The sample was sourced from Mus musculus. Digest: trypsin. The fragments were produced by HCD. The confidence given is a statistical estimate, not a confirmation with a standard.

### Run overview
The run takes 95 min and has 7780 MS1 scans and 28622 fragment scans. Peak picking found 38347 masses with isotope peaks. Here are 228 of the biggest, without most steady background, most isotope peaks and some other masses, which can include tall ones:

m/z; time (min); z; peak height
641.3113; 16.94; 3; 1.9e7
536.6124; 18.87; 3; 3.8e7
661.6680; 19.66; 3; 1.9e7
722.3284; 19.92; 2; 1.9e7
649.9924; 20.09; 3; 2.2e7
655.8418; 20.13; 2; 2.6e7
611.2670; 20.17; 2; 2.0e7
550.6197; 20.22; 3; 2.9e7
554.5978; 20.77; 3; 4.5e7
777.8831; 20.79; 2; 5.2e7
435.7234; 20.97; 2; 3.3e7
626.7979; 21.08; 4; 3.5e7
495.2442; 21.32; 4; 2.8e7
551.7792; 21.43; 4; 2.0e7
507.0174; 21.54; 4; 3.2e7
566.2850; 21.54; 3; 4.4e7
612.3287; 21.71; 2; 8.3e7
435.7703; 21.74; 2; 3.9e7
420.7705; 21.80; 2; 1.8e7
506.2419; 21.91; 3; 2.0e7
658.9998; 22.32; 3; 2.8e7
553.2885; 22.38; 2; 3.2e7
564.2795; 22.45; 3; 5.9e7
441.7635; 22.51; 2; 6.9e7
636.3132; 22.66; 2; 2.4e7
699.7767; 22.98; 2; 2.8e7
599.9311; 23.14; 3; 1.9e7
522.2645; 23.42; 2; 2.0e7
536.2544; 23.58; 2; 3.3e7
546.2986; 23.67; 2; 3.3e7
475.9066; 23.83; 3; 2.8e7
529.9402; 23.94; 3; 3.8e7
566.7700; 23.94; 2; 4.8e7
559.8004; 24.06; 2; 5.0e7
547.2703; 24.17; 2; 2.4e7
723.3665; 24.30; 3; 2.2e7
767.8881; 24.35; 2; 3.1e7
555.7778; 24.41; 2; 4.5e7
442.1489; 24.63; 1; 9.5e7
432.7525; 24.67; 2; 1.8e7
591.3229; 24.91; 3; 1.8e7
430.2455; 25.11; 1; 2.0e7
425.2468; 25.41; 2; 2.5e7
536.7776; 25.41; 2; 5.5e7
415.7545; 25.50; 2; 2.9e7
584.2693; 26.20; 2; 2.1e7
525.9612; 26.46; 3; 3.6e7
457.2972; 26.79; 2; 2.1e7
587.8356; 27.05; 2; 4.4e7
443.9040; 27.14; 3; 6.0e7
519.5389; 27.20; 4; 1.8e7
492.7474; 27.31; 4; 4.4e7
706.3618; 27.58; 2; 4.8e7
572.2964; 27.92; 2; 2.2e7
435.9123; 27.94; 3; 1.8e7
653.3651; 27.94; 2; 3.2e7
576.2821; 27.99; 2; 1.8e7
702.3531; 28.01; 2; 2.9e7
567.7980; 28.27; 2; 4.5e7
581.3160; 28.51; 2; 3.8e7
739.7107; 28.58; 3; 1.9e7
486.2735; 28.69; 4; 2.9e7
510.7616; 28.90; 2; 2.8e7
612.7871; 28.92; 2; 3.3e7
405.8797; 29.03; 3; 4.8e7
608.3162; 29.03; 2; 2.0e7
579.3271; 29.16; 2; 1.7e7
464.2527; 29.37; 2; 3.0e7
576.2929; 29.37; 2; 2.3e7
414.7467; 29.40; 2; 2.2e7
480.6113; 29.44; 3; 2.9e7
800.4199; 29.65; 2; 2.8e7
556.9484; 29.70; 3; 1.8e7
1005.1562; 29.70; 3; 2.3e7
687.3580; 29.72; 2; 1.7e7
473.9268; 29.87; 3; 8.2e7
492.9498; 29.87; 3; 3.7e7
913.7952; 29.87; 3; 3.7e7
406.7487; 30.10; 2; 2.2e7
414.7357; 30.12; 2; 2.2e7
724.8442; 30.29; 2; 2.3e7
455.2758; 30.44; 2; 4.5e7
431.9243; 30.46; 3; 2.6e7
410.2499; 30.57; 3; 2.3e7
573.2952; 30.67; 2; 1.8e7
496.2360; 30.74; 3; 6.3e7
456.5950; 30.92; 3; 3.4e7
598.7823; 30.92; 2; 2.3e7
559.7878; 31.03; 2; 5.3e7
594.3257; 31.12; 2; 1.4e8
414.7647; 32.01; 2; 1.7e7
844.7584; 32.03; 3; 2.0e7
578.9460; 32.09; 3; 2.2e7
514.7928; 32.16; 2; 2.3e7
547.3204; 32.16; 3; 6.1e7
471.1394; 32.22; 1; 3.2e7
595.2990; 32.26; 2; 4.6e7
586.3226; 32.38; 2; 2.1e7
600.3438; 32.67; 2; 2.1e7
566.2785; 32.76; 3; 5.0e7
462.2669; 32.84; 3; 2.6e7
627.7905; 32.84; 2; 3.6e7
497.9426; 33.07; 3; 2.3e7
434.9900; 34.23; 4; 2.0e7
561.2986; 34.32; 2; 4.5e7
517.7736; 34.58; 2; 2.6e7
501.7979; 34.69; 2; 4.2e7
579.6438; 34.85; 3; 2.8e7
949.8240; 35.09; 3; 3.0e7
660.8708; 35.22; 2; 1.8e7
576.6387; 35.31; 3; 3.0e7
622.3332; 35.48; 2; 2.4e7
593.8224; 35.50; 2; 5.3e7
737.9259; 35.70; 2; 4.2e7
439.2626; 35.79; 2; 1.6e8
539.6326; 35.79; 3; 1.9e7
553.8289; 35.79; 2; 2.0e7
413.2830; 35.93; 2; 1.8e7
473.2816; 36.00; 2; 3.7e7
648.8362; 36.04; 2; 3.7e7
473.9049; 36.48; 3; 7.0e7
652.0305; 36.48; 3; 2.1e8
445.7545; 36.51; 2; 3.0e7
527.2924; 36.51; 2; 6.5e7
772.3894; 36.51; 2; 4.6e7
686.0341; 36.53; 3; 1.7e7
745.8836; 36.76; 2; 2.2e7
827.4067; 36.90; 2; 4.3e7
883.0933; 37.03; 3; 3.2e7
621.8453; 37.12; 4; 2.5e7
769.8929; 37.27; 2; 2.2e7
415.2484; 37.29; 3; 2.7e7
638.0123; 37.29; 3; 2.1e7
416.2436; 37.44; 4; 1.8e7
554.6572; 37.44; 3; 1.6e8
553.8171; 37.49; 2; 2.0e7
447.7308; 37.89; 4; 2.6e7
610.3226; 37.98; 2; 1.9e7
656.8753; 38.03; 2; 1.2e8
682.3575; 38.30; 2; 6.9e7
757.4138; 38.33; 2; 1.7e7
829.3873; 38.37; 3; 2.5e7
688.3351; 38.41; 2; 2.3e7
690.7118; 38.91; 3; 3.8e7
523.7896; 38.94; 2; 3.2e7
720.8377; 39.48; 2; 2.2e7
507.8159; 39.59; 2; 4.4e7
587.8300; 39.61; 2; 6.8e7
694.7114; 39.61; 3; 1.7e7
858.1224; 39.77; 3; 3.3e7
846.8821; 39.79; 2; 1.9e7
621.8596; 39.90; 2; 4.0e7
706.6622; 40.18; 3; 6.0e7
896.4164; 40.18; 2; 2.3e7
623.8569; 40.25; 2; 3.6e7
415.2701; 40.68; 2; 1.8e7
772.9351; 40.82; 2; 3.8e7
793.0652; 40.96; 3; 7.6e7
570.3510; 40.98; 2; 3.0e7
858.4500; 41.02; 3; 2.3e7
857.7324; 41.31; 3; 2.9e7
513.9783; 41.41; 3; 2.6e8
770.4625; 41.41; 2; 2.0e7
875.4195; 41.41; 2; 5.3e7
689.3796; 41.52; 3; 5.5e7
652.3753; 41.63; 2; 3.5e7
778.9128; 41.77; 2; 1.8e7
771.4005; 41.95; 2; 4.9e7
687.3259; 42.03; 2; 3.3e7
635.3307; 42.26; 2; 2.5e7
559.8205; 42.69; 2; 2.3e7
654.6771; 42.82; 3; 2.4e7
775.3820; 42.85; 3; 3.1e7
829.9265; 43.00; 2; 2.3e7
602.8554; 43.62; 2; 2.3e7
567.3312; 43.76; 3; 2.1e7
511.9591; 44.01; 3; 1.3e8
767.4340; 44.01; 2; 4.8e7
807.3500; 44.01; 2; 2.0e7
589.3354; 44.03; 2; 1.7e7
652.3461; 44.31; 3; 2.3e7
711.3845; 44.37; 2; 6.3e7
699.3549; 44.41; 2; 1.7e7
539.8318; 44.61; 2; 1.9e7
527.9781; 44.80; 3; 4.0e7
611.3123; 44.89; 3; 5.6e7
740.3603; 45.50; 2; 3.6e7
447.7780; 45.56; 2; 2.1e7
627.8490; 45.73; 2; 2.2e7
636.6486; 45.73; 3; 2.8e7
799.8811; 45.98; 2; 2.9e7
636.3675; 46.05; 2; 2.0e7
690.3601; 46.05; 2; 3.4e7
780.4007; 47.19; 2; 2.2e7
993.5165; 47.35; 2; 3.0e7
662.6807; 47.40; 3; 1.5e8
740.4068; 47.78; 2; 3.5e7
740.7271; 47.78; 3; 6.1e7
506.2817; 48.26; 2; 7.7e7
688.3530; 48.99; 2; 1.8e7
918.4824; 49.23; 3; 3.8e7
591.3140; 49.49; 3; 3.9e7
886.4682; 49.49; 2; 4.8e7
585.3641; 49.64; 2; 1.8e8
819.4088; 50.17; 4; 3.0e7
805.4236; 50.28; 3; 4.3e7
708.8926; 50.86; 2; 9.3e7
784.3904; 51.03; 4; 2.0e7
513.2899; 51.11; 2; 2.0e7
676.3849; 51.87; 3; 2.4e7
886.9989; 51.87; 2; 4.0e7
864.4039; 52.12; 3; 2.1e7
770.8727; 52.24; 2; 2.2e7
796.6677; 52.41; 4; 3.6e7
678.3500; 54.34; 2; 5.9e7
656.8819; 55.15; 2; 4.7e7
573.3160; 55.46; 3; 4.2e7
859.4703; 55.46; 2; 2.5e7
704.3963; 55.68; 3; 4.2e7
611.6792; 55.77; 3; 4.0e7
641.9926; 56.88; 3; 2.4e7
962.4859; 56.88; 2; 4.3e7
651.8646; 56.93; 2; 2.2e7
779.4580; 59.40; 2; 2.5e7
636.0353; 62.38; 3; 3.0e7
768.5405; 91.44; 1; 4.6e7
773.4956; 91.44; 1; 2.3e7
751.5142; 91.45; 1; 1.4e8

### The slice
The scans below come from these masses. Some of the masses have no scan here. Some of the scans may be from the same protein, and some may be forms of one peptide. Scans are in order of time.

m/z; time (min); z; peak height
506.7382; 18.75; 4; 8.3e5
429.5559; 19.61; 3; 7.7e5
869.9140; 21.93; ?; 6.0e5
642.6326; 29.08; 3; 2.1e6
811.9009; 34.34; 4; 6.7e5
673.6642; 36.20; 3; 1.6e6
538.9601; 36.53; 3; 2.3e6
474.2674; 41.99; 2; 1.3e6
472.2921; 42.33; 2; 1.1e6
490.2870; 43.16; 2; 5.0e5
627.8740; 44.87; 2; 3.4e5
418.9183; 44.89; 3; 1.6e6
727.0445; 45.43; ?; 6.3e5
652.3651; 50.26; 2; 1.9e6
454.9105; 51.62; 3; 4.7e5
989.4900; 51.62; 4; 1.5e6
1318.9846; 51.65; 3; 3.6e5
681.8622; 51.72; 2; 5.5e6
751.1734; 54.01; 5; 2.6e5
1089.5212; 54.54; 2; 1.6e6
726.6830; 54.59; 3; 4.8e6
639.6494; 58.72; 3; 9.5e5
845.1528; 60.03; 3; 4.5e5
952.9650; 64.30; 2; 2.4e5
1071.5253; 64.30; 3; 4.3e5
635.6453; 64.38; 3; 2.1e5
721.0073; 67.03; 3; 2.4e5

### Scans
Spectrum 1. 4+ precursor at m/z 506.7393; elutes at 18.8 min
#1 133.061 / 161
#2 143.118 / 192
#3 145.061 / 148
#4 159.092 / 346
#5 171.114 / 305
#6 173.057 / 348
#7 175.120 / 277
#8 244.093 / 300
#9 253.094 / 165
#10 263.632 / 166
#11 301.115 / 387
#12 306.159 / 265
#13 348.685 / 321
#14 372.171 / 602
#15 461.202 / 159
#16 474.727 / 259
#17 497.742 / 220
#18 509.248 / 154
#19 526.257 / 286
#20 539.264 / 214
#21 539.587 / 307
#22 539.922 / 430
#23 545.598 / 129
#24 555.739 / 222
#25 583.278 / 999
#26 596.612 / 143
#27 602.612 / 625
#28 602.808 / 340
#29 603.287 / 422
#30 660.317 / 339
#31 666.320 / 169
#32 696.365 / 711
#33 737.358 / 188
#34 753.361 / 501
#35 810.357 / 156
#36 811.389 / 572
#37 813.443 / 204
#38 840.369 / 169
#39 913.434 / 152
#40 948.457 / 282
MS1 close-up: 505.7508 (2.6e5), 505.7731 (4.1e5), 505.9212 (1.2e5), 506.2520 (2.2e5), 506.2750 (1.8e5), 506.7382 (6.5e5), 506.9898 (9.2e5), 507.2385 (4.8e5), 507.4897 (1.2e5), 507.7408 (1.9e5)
Candidate: no confident match

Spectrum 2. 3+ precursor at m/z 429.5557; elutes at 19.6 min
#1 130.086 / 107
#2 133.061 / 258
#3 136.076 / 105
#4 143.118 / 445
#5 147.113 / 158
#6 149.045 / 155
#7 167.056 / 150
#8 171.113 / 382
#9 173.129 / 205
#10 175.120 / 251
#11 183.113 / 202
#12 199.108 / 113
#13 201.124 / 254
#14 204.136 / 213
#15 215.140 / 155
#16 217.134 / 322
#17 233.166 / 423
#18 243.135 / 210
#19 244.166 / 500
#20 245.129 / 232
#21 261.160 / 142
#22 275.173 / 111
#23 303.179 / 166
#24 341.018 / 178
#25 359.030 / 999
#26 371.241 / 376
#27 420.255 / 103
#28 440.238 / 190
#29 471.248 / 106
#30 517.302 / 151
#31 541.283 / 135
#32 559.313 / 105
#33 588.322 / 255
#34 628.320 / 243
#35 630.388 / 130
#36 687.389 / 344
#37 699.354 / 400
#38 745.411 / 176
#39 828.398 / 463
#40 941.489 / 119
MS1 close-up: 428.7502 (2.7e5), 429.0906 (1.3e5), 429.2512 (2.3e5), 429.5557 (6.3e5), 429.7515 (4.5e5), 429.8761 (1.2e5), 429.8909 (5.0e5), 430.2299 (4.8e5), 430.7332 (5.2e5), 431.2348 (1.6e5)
Candidate: TPFLEASTHQR [confident]
Peak labels:
171.113: a2
175.120: y1
199.108: b2
303.179: y2
440.238: y3
471.248: y8(2+)
541.283: y4
628.320: y5
699.354: y6
828.398: y7
941.489: y8

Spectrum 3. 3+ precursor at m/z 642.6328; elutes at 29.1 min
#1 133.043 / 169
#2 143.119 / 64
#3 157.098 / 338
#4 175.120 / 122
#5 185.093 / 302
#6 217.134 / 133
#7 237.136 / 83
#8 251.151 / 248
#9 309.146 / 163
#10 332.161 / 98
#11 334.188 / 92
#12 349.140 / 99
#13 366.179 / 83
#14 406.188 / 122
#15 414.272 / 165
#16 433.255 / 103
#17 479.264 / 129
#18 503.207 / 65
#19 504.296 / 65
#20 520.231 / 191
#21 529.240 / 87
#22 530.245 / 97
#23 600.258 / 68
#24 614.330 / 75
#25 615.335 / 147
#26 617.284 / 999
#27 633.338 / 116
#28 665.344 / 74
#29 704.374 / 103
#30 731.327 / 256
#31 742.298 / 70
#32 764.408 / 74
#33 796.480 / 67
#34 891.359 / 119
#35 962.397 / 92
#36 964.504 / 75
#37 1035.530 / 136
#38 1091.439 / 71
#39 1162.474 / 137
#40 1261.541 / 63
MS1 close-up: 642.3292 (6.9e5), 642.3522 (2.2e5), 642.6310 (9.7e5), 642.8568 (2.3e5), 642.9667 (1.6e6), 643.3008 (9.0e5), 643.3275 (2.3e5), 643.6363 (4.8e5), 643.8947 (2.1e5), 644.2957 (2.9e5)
Candidate: SPFPVHVAEAC[+57.0215]NPNAC[+57.0215]R [confident]
Peak labels:
133.043: immonium C(cam)
157.098: a2
175.120: y1
185.093: b2
237.136: internal VH
309.146: y5(2+)
332.161: b3
334.188: internal PVH
406.188: y3
433.255: internal PVHV
503.207: y4-NH3
504.296: internal PVHVA
520.231: y4
600.258: y5-NH3
617.284: y5
633.338: internal PVHVAE
665.344: b6
731.327: y6
764.408: b7
891.359: y7
962.397: y8
1035.530: b10
1091.439: y9
1162.474: y10
1261.541: y11

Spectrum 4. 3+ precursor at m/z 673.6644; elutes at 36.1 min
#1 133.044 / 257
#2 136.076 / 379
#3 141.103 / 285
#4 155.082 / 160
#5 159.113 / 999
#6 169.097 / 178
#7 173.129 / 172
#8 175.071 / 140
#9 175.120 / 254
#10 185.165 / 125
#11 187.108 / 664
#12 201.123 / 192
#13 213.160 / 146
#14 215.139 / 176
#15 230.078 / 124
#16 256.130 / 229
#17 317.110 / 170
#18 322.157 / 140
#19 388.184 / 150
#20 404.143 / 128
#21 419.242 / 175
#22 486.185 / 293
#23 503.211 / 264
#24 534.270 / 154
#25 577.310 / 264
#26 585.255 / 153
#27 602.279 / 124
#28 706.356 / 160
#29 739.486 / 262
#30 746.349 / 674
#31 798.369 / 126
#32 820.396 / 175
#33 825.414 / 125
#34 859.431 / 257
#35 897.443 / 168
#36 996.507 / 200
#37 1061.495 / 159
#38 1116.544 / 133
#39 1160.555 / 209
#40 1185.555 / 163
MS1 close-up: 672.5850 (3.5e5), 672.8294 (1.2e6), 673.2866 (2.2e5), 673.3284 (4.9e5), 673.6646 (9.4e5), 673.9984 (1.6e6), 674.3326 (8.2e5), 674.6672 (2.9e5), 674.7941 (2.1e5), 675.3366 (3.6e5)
Candidate: SERDVSTSQAVLPDDFPR [fairly confident]
Peak labels:
175.120: y1
388.184: b7(2+)
419.242: y3
534.270: y4
746.349: y6
859.431: y7
1061.495: b10
1160.555: b11

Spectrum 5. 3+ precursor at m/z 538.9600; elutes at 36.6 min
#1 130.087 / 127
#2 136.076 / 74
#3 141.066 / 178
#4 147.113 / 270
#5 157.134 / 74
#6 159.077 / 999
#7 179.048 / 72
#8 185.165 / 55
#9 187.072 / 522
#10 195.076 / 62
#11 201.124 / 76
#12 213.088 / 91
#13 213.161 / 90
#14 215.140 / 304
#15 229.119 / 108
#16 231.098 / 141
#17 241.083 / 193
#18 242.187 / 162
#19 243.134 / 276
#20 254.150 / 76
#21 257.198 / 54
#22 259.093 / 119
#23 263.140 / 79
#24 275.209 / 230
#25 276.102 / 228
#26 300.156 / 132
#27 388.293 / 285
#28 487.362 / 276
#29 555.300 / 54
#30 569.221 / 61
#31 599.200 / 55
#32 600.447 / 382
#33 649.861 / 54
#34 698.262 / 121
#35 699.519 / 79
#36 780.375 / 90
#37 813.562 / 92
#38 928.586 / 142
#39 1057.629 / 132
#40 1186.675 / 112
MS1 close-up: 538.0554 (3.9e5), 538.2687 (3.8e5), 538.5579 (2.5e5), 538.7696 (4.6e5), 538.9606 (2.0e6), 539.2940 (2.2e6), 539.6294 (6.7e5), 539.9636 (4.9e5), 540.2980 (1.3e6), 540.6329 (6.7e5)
Candidate: ADLEEVVKVC[+57.0215]PSLR [doubtful]
Peak labels:
159.077: a2
187.072: b2
300.156: b3
1057.629: y9
1186.675: y10

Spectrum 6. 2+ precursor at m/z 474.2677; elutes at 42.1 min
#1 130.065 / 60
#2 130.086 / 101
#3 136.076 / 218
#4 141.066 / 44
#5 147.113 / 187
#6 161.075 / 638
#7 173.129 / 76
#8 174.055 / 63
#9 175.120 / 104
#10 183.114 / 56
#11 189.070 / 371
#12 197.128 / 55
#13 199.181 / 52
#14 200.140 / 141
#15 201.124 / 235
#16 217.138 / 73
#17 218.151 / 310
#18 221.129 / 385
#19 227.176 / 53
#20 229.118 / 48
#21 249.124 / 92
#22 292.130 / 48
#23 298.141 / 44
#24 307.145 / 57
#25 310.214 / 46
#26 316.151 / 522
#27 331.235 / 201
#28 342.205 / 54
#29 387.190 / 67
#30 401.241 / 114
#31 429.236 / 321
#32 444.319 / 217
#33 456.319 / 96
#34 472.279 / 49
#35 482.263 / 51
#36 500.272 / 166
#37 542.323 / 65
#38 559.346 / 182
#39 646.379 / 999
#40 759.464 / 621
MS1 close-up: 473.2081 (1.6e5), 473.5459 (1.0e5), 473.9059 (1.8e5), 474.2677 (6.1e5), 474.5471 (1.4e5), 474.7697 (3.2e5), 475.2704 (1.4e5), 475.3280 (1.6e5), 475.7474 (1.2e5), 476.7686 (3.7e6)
Candidate: GMISDLLAK [confident]
Peak labels:
130.086: y1-NH3
147.113: y1
161.075: a2
189.070: b2
199.181: internal LL-CO
200.140: y2-H2O
201.124: y2-NH3
218.151: y2
227.176: internal LL
229.118: internal DL
298.141: internal ISD-H2O
316.151: internal ISD
331.235: y3
342.205: internal DLL
429.236: internal ISDL
444.319: y4
542.323: y5-NH3
559.346: y5
646.379: y6
759.464: y7

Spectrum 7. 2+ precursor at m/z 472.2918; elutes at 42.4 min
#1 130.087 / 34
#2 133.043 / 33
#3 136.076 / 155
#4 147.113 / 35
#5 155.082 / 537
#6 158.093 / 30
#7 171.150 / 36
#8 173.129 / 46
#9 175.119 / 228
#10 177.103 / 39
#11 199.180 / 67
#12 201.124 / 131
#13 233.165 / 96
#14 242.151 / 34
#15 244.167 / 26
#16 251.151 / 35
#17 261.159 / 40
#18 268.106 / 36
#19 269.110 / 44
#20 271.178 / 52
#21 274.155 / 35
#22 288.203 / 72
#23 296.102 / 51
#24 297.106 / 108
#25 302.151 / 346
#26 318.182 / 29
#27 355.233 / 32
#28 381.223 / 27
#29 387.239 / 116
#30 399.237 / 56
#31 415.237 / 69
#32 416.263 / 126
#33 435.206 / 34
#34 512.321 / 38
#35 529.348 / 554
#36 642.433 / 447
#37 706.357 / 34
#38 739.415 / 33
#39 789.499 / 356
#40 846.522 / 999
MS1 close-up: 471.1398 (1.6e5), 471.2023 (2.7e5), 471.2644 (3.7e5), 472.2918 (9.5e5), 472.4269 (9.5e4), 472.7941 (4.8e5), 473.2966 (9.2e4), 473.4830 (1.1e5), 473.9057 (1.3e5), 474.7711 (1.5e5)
Candidate: PGFIIQLR [confident]
Peak labels:
155.082: b2
158.093: y1-NH3
175.119: y1
233.165: internal FI-CO
242.151: internal IQ
261.159: internal FI
271.178: y2-NH3
274.155: a3
288.203: y2
302.151: b3
318.182: internal GFI
355.233: internal IIQ
387.239: a4
399.237: y3-NH3
415.237: b4
416.263: y3
512.321: y4-NH3
529.348: y4
642.433: y5
789.499: y6
846.522: y7

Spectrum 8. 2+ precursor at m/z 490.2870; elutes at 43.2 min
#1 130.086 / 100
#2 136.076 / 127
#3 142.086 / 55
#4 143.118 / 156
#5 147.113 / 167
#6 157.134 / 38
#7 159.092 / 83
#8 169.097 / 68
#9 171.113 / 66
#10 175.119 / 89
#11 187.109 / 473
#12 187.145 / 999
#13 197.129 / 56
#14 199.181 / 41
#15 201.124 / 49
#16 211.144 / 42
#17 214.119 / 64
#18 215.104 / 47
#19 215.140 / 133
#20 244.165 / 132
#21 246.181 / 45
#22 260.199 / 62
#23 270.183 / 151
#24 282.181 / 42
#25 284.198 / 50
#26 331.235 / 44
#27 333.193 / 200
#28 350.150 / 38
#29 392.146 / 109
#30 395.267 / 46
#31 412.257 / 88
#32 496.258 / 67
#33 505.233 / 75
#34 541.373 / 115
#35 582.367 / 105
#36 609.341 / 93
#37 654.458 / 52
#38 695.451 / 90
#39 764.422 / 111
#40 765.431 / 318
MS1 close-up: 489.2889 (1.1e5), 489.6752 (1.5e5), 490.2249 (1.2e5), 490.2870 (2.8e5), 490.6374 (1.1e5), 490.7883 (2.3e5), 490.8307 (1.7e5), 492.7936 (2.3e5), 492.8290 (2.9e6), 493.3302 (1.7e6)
Candidate: TLGVLYWK [confident]
Peak labels:
130.086: y1-NH3
136.076: immonium Y
143.118: internal LG-CO
147.113: y1
159.092: immonium W
171.113: internal LG
187.145: a2
197.129: b2-H2O
215.140: b2
244.165: a3
270.183: internal LGV
333.193: y2
350.150: internal YW
496.258: y3
609.341: y4
765.431: y6

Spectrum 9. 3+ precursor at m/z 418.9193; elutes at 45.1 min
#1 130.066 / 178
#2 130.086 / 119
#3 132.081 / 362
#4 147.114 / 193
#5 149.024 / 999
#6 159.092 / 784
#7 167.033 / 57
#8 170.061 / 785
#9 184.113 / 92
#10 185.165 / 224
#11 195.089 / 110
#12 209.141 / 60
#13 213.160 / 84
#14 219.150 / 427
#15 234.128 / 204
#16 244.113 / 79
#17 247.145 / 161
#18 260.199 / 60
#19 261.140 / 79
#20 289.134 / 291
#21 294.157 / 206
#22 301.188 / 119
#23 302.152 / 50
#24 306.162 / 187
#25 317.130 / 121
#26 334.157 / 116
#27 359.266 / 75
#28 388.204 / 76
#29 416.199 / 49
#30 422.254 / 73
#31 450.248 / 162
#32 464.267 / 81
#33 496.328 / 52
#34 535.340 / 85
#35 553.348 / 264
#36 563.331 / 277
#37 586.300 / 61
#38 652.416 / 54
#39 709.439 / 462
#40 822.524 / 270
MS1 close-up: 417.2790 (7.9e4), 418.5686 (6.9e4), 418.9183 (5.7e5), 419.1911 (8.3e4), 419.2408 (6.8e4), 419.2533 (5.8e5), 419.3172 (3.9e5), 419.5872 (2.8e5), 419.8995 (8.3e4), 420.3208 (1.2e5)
Candidate: WFVLGVGHVIK [confident]
Peak labels:
130.086: y1-NH3
147.114: y1
159.092: immonium W
260.199: y2
294.157: internal VGH
306.162: a2
334.157: b2
359.266: y3
496.328: y4
553.348: y5
652.416: y6
709.439: y7
822.524: y8

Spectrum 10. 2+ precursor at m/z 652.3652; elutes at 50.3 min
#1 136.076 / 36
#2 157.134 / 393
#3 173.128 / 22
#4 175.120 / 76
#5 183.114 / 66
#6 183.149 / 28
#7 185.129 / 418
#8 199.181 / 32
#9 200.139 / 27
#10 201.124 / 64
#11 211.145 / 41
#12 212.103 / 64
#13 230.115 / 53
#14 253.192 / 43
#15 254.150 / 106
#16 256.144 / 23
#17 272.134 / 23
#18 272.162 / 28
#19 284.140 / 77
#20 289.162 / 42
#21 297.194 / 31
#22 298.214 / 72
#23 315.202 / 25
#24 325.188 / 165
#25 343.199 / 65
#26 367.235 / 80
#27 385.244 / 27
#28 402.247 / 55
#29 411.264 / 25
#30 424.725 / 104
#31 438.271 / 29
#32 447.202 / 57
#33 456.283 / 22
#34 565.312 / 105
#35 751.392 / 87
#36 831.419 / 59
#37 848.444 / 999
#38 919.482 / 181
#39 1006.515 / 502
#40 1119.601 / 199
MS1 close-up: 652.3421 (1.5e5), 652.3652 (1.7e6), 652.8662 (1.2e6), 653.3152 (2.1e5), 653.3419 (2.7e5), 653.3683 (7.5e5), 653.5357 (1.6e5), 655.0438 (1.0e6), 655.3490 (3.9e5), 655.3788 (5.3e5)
Candidate: ALLSAPWYLNR [confident]
Peak labels:
136.076: immonium Y
157.134: a2
173.128: internal LS-CO
175.120: y1
183.114: internal LS-H2O
185.129: b2
201.124: internal LS
254.150: internal LSA-H2O
256.144: internal PW-CO
272.134: y2-NH3
272.162: internal LSA
284.140: internal PW
289.162: y2
298.214: b3
367.235: b4-H2O
385.244: b4
402.247: y3
424.725: y6(2+)
438.271: b5-H2O
447.202: internal PWY
456.283: b5
565.312: y4
751.392: y5
831.419: y6-NH3
848.444: y6
919.482: y7
1006.515: y8
1119.601: y9

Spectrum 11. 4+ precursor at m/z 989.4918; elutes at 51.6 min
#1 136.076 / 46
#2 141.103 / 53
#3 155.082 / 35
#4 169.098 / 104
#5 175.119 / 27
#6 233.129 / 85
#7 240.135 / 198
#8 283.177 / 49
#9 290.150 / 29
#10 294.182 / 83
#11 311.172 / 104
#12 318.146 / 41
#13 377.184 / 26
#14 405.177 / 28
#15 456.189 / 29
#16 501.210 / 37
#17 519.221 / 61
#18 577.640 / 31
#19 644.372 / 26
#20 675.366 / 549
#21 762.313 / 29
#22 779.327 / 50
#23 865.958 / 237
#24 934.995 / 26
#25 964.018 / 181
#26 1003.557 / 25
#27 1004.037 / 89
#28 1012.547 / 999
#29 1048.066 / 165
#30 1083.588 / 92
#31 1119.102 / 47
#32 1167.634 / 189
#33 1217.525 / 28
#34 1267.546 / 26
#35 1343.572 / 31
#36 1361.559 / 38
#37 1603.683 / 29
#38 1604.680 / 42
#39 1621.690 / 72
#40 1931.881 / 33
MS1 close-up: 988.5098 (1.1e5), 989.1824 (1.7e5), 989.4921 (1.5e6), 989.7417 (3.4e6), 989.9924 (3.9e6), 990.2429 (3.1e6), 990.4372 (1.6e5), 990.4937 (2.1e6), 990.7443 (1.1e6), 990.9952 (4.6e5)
Candidate: GPYSNPYSTSYSGPYPAAAPPVPASNYPTISRPLVC[+57.0215]R [fairly confident]
Peak labels:
136.076: immonium Y
141.103: internal PA-CO
155.082: b2
169.098: internal PA
175.119: y1
240.135: internal PAA
290.150: a3
294.182: internal PPV
311.172: internal PAAA
318.146: b3
377.184: a4
405.177: b4
501.210: b5-H2O
519.221: b5
577.640: y15(3+)
675.366: y18(3+)
762.313: b7-NH3
865.958: y15(2+)
964.018: y17(2+)
1004.037: y18-NH3(2+)
1012.547: y18(2+)
1048.066: y19(2+)
1083.588: y20(2+)
1119.102: y21(2+)
1167.634: y22(2+)
1217.525: b11
1343.572: b13-H2O
1361.559: b13
1603.683: b15-H2O
1604.680: b15-NH3
1621.690: b15

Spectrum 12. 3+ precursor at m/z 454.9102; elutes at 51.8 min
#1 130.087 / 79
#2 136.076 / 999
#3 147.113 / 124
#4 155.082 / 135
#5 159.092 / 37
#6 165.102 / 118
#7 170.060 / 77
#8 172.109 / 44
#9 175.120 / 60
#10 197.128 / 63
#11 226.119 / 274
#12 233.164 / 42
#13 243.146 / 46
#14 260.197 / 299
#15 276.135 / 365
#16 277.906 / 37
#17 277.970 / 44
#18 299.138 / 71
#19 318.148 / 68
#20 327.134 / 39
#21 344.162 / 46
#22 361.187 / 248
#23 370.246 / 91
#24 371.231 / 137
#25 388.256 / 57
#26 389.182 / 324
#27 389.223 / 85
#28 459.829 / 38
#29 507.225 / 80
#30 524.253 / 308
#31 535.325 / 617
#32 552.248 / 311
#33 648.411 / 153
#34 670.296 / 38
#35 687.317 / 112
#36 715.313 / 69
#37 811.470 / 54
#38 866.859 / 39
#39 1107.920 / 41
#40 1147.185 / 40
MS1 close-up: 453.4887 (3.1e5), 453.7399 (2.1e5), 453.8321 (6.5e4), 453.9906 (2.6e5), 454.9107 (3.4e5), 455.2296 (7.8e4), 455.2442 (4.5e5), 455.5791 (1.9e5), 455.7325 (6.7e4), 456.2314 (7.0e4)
Candidate: YPGAYYIFQIK [confident]
Peak labels:
130.087: y1-NH3
136.076: immonium Y
147.113: y1
155.082: internal PG
226.119: internal PGA
260.197: y2
276.135: internal FQ
299.138: internal YY-CO
318.148: b3
327.134: internal YY
361.187: a4
370.246: y3-H2O
371.231: y3-NH3
388.256: y3
389.182: b4
524.253: a5
535.325: y4
552.248: b5
648.411: y5
687.317: a6
715.313: b6
811.470: y6

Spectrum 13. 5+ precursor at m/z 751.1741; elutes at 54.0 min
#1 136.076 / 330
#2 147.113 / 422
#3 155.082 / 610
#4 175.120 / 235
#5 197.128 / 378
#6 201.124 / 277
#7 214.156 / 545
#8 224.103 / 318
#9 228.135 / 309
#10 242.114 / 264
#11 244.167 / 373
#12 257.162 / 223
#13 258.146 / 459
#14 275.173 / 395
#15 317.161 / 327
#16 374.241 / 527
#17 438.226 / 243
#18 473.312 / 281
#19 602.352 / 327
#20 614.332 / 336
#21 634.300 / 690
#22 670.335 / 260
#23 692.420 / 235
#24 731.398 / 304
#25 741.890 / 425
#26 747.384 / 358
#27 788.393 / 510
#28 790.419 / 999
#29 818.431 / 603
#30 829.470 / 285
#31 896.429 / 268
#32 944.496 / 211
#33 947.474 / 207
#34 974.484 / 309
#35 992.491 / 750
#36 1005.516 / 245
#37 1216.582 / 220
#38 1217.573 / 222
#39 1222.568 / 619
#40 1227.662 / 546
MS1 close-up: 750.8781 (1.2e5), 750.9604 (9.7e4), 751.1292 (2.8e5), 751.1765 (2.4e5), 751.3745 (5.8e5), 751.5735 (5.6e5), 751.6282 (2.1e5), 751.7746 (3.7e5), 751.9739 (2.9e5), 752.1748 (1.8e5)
Candidate: QISAHNLEASLGVHTYELAMNHLGDMTSEEVVQK [fairly confident]
Peak labels:
136.076: immonium Y
147.113: y1
201.124: internal IS
214.156: a2
228.135: internal NL
257.162: y2-H2O
258.146: y2-NH3
275.173: y2
317.161: b6-H2O(2+)
374.241: y3
438.226: b8-H2O(2+)
473.312: y4
602.352: y5
634.300: b6-NH3
731.398: y6
747.384: b7-NH3
818.431: y7
1216.582: y21(2+)
1222.568: y11

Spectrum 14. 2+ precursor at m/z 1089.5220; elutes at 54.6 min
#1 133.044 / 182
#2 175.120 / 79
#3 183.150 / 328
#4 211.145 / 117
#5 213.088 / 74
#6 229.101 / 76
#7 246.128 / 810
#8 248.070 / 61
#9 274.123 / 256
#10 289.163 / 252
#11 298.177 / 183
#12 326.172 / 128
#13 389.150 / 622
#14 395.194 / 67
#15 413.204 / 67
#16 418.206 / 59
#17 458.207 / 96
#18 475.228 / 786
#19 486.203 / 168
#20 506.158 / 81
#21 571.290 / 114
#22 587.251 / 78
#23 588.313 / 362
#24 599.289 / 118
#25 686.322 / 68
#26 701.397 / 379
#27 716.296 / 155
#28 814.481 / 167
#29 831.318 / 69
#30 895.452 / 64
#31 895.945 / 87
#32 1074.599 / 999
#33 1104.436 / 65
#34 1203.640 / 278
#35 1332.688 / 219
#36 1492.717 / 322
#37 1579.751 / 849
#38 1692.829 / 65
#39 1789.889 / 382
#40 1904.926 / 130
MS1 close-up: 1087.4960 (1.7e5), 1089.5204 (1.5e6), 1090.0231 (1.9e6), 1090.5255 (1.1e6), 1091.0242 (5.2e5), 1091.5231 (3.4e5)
Candidate: C[+57.0215]IDPISC[+57.0215]EEPYLLIGENR [confident]
Peak labels:
133.044: a1
175.120: y1
183.150: internal PI-CO
211.145: internal PI
213.088: internal DP
246.128: a2
248.070: internal SC[+57.0215]
274.123: b2
289.163: y2
298.177: internal PIS
326.172: internal IDP
389.150: b3
413.204: internal DPIS
418.206: y3
458.207: a4
475.228: y4
486.203: b4
506.158: internal SC[+57.0215]EE
571.290: y5-NH3
587.251: internal PISC[+57.0215]E
588.313: y5
599.289: b5
686.322: b6
701.397: y6
716.296: internal PISC[+57.0215]EE
814.481: y7
895.452: y15(2+)
1074.599: y9
1104.436: b9
1203.640: y10
1332.688: y11
1492.717: y12
1579.751: y13
1692.829: y14
1789.889: y15
1904.926: y16

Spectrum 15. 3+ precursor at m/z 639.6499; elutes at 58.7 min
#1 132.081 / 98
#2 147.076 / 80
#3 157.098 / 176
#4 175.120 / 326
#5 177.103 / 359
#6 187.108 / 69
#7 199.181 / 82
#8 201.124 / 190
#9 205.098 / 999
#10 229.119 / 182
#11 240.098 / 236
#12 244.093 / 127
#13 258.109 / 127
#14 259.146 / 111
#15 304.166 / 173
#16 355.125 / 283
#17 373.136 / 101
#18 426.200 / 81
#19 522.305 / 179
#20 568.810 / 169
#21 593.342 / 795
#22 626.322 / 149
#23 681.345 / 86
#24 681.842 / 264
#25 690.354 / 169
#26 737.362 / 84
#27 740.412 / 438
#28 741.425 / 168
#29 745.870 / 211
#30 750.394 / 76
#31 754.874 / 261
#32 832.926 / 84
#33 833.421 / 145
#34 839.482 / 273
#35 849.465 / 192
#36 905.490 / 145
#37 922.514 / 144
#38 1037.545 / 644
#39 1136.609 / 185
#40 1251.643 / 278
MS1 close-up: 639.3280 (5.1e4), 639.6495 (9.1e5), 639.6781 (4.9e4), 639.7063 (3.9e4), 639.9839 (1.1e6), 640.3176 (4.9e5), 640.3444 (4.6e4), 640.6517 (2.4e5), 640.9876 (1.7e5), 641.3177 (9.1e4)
Candidate: no confident match

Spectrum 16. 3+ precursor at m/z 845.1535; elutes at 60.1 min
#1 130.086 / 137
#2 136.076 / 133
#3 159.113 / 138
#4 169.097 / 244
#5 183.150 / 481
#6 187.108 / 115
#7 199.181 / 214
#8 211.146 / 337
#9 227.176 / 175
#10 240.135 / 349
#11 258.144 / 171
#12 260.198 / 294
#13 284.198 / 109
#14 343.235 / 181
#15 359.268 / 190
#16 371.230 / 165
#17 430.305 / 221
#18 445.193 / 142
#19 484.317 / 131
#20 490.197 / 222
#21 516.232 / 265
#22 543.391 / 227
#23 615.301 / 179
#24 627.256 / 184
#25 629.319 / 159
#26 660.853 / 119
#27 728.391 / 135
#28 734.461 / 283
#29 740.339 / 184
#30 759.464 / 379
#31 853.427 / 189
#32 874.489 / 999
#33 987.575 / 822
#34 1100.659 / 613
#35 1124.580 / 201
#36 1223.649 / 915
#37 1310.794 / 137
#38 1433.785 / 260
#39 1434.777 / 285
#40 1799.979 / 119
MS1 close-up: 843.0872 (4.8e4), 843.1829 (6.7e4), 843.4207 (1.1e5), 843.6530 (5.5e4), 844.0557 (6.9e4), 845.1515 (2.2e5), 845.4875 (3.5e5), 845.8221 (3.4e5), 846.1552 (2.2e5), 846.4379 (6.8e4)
Candidate: VSAIILHPNYDPILLDTDIAVLK [confident]
Peak labels:
130.086: y1-NH3
136.076: immonium Y
159.113: a2
169.097: b2-H2O
183.150: internal PI-CO
187.108: b2
199.181: internal II-CO
211.146: internal PI
227.176: internal II
240.135: b3-H2O
258.144: b3
260.198: y2
284.198: internal IAV
343.235: a4
359.268: y3
371.230: b4
430.305: y4
445.193: internal LDTD
484.317: b5
490.197: internal PNYD
543.391: y5
660.853: b12(2+)
734.461: b7
759.464: y7
874.489: y8
987.575: y9
1100.659: y10
1223.649: b11
1310.794: y12
1433.785: b13
1434.777: b13+i
1799.979: y16

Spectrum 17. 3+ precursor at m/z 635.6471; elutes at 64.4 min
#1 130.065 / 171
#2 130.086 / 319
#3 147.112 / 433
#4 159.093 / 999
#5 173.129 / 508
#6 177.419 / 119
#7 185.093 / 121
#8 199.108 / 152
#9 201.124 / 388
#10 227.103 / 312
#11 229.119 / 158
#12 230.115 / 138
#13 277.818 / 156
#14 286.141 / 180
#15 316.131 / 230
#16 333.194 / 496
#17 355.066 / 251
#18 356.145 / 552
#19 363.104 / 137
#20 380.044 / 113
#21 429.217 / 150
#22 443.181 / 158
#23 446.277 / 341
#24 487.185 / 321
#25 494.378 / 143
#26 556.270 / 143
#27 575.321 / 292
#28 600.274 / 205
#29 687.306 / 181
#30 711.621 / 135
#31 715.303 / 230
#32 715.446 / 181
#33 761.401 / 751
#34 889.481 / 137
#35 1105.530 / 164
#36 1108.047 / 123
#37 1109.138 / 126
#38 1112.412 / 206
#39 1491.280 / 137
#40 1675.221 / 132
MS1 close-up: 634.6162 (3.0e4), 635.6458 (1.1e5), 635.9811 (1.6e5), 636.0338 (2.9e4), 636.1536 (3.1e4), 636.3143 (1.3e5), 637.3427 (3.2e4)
Candidate: LSPEEMLDTQWELWK [confident]
Peak labels:
130.086: y1-NH3
147.112: y1
159.093: immonium W
173.129: a2
185.093: internal SP
199.108: internal PE-CO
201.124: b2
227.103: internal PE
229.119: internal LD
230.115: internal TQ
316.131: internal WE
333.194: y2
356.145: internal PEE
429.217: internal WEL
443.181: internal SPEE
446.277: y3
487.185: internal PEEM
556.270: b5
575.321: y4
600.274: internal PEEML
687.306: b6
715.303: internal PEEMLD
761.401: y5
1105.530: y8

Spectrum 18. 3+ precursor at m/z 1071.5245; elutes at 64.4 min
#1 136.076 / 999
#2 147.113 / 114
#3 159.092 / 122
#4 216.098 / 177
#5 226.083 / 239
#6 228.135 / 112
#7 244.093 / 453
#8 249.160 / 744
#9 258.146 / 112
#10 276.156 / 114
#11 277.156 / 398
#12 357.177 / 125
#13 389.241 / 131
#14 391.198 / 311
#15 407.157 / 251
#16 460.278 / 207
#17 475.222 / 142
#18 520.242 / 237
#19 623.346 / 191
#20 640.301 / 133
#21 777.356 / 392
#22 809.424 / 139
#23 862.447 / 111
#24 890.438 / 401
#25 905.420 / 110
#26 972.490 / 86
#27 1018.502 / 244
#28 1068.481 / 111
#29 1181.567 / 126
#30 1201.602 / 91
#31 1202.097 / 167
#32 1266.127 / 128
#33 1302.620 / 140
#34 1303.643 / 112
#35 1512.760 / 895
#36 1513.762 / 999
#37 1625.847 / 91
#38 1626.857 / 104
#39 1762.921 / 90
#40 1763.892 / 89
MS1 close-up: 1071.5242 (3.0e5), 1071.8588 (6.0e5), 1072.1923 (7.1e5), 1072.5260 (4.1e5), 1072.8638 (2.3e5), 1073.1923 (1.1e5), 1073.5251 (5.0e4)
Candidate: YLNEYGAPDAGGLEHIPLGWSYWYALEK [confident]
Peak labels:
136.076: immonium Y
147.113: y1
159.092: immonium W
216.098: internal NE-CO
226.083: internal NE-H2O
228.135: internal LN
244.093: internal NE
249.160: a2
258.146: y2-H2O
276.156: y2
277.156: b2
357.177: internal LNE
389.241: y3
391.198: b3
407.157: internal NEY
460.278: y4
520.242: b4
623.346: y5
809.424: y6
972.490: y7
1201.602: y21(2+)
1202.097: y21(2+)+i
1302.620: y10
1512.760: y12
1513.762: y12+i
1625.847: y13
1626.857: y13+i
1762.921: y14

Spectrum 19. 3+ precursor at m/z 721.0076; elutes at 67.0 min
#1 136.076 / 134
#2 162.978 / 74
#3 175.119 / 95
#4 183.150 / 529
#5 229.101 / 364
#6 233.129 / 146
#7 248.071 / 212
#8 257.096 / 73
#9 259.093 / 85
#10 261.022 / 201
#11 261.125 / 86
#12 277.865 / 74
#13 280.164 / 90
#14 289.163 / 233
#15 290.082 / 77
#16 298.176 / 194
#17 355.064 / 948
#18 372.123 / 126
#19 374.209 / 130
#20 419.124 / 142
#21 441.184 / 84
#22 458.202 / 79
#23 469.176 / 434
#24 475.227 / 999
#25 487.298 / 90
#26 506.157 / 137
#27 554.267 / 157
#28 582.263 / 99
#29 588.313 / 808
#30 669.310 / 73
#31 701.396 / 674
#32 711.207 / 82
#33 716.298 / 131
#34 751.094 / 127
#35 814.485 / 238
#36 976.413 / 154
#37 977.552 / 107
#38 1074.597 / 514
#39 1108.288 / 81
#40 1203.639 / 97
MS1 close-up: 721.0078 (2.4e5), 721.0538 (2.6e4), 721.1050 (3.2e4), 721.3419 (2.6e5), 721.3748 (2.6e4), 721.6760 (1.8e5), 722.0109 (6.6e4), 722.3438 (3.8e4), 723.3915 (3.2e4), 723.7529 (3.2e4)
Against scan 14, the neutral mass is about 17.03 Da lighter. Recurring here: that scan's y1, y2, y4, y5, y6, y7, y9 and y10. Shifted by that mass: that scan's b2 to 257.096, b3 to 372.123, b4 to 469.176, b5 to 582.263.
Candidate: C[+39.9949]IDPISC[+57.0215]EEPYLLIGENR [leaning]
Peak labels:
136.076: immonium Y
175.119: y1
229.101: a2
233.129: internal PY-CO
248.071: internal SC[+57.0215]
257.096: b2
259.093: internal EE
261.125: internal PY
280.164: internal PIS-H2O
289.163: y2
290.082: internal C[+57.0215]E
298.176: internal PIS
372.123: b3
374.209: internal PYL
419.124: internal C[+57.0215]EE
441.184: a4
458.202: y4-NH3
469.176: b4
475.227: y4
506.157: internal SC[+57.0215]EE
554.267: a5
582.263: b5
588.313: y5
701.396: y6
716.298: internal PISC[+57.0215]EE
814.485: y7
977.552: y8
1074.597: y9
1203.639: y10

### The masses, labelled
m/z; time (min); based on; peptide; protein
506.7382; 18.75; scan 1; unknown; -
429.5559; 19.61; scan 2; TPFLEASTHQR; Serpine1
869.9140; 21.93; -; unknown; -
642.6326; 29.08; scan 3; SPFPVHVAEAC[+57.0215]NPNAC[+57.0215]R; Flnc
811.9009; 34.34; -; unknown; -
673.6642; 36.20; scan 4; SERDVSTSQAVLPDDFPR; Igf2
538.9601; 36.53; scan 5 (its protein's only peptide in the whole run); ADLEEVVKVC[+57.0215]PSLR (only a guess); Ttc22, if the peptide is right (rests on one peptide)
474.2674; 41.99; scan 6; GMISDLLAK; a variant or close relative of Serpine1
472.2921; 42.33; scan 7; PGFIIQLR; Pamr1
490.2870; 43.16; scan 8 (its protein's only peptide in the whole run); TLGVLYWK; Adi1 (rests on one peptide)
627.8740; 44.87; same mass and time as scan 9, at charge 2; WFVLGVGHVIK; Fkbp7
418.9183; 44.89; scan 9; WFVLGVGHVIK; Fkbp7
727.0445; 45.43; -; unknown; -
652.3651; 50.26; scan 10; ALLSAPWYLNR; Hexa
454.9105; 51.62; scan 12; YPGAYYIFQIK; Fbln5
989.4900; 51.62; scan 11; GPYSNPYSTSYSGPYPAAAPPVPASNYPTISRPLVC[+57.0215]R; Fbln5
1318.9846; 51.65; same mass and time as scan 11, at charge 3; GPYSNPYSTSYSGPYPAAAPPVPASNYPTISRPLVC[+57.0215]R; Fbln5
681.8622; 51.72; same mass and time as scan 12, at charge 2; YPGAYYIFQIK; Fbln5
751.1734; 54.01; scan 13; QISAHNLEASLGVHTYELAMNHLGDMTSEEVVQK; Ctsk
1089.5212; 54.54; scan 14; C[+57.0215]IDPISC[+57.0215]EEPYLLIGENR; Fbln5
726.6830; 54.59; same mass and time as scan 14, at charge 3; C[+57.0215]IDPISC[+57.0215]EEPYLLIGENR; Fbln5
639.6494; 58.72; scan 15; unknown; -
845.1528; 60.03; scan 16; VSAIILHPNYDPILLDTDIAVLK; Pamr1
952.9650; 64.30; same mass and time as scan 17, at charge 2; LSPEEMLDTQWELWK; Ctsk
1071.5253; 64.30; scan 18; YLNEYGAPDAGGLEHIPLGWSYWYALEK; Gns
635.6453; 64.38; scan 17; LSPEEMLDTQWELWK; Ctsk
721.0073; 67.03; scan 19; C[+39.9949]IDPISC[+57.0215]EEPYLLIGENR (uncertain); Fbln5, if the peptide is right

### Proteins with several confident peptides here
- Scans 2 and 6: 2 peptides of Plasminogen activator inhibitor 1 (Serpine1, P22777) or of its close relatives.
- Scans 7 and 16: 2 peptides of Inactive serine protease PAMR1 (Pamr1, Q8BU25). These scans cover residues 158-165 and 543-565 of its 720 residues.
- Scans 11, 12 and 14: 3 peptides of Fibulin-5 (Fbln5, Q9WVH9). These scans cover residues 78-114, 314-331 and 374-384 of its 448 residues. Scan 19 may belong here too.
- Scans 13 and 17: 2 peptides of Cathepsin K (Ctsk, P55097). These scans cover residues 16-30 and 56-89 of its 329 residues.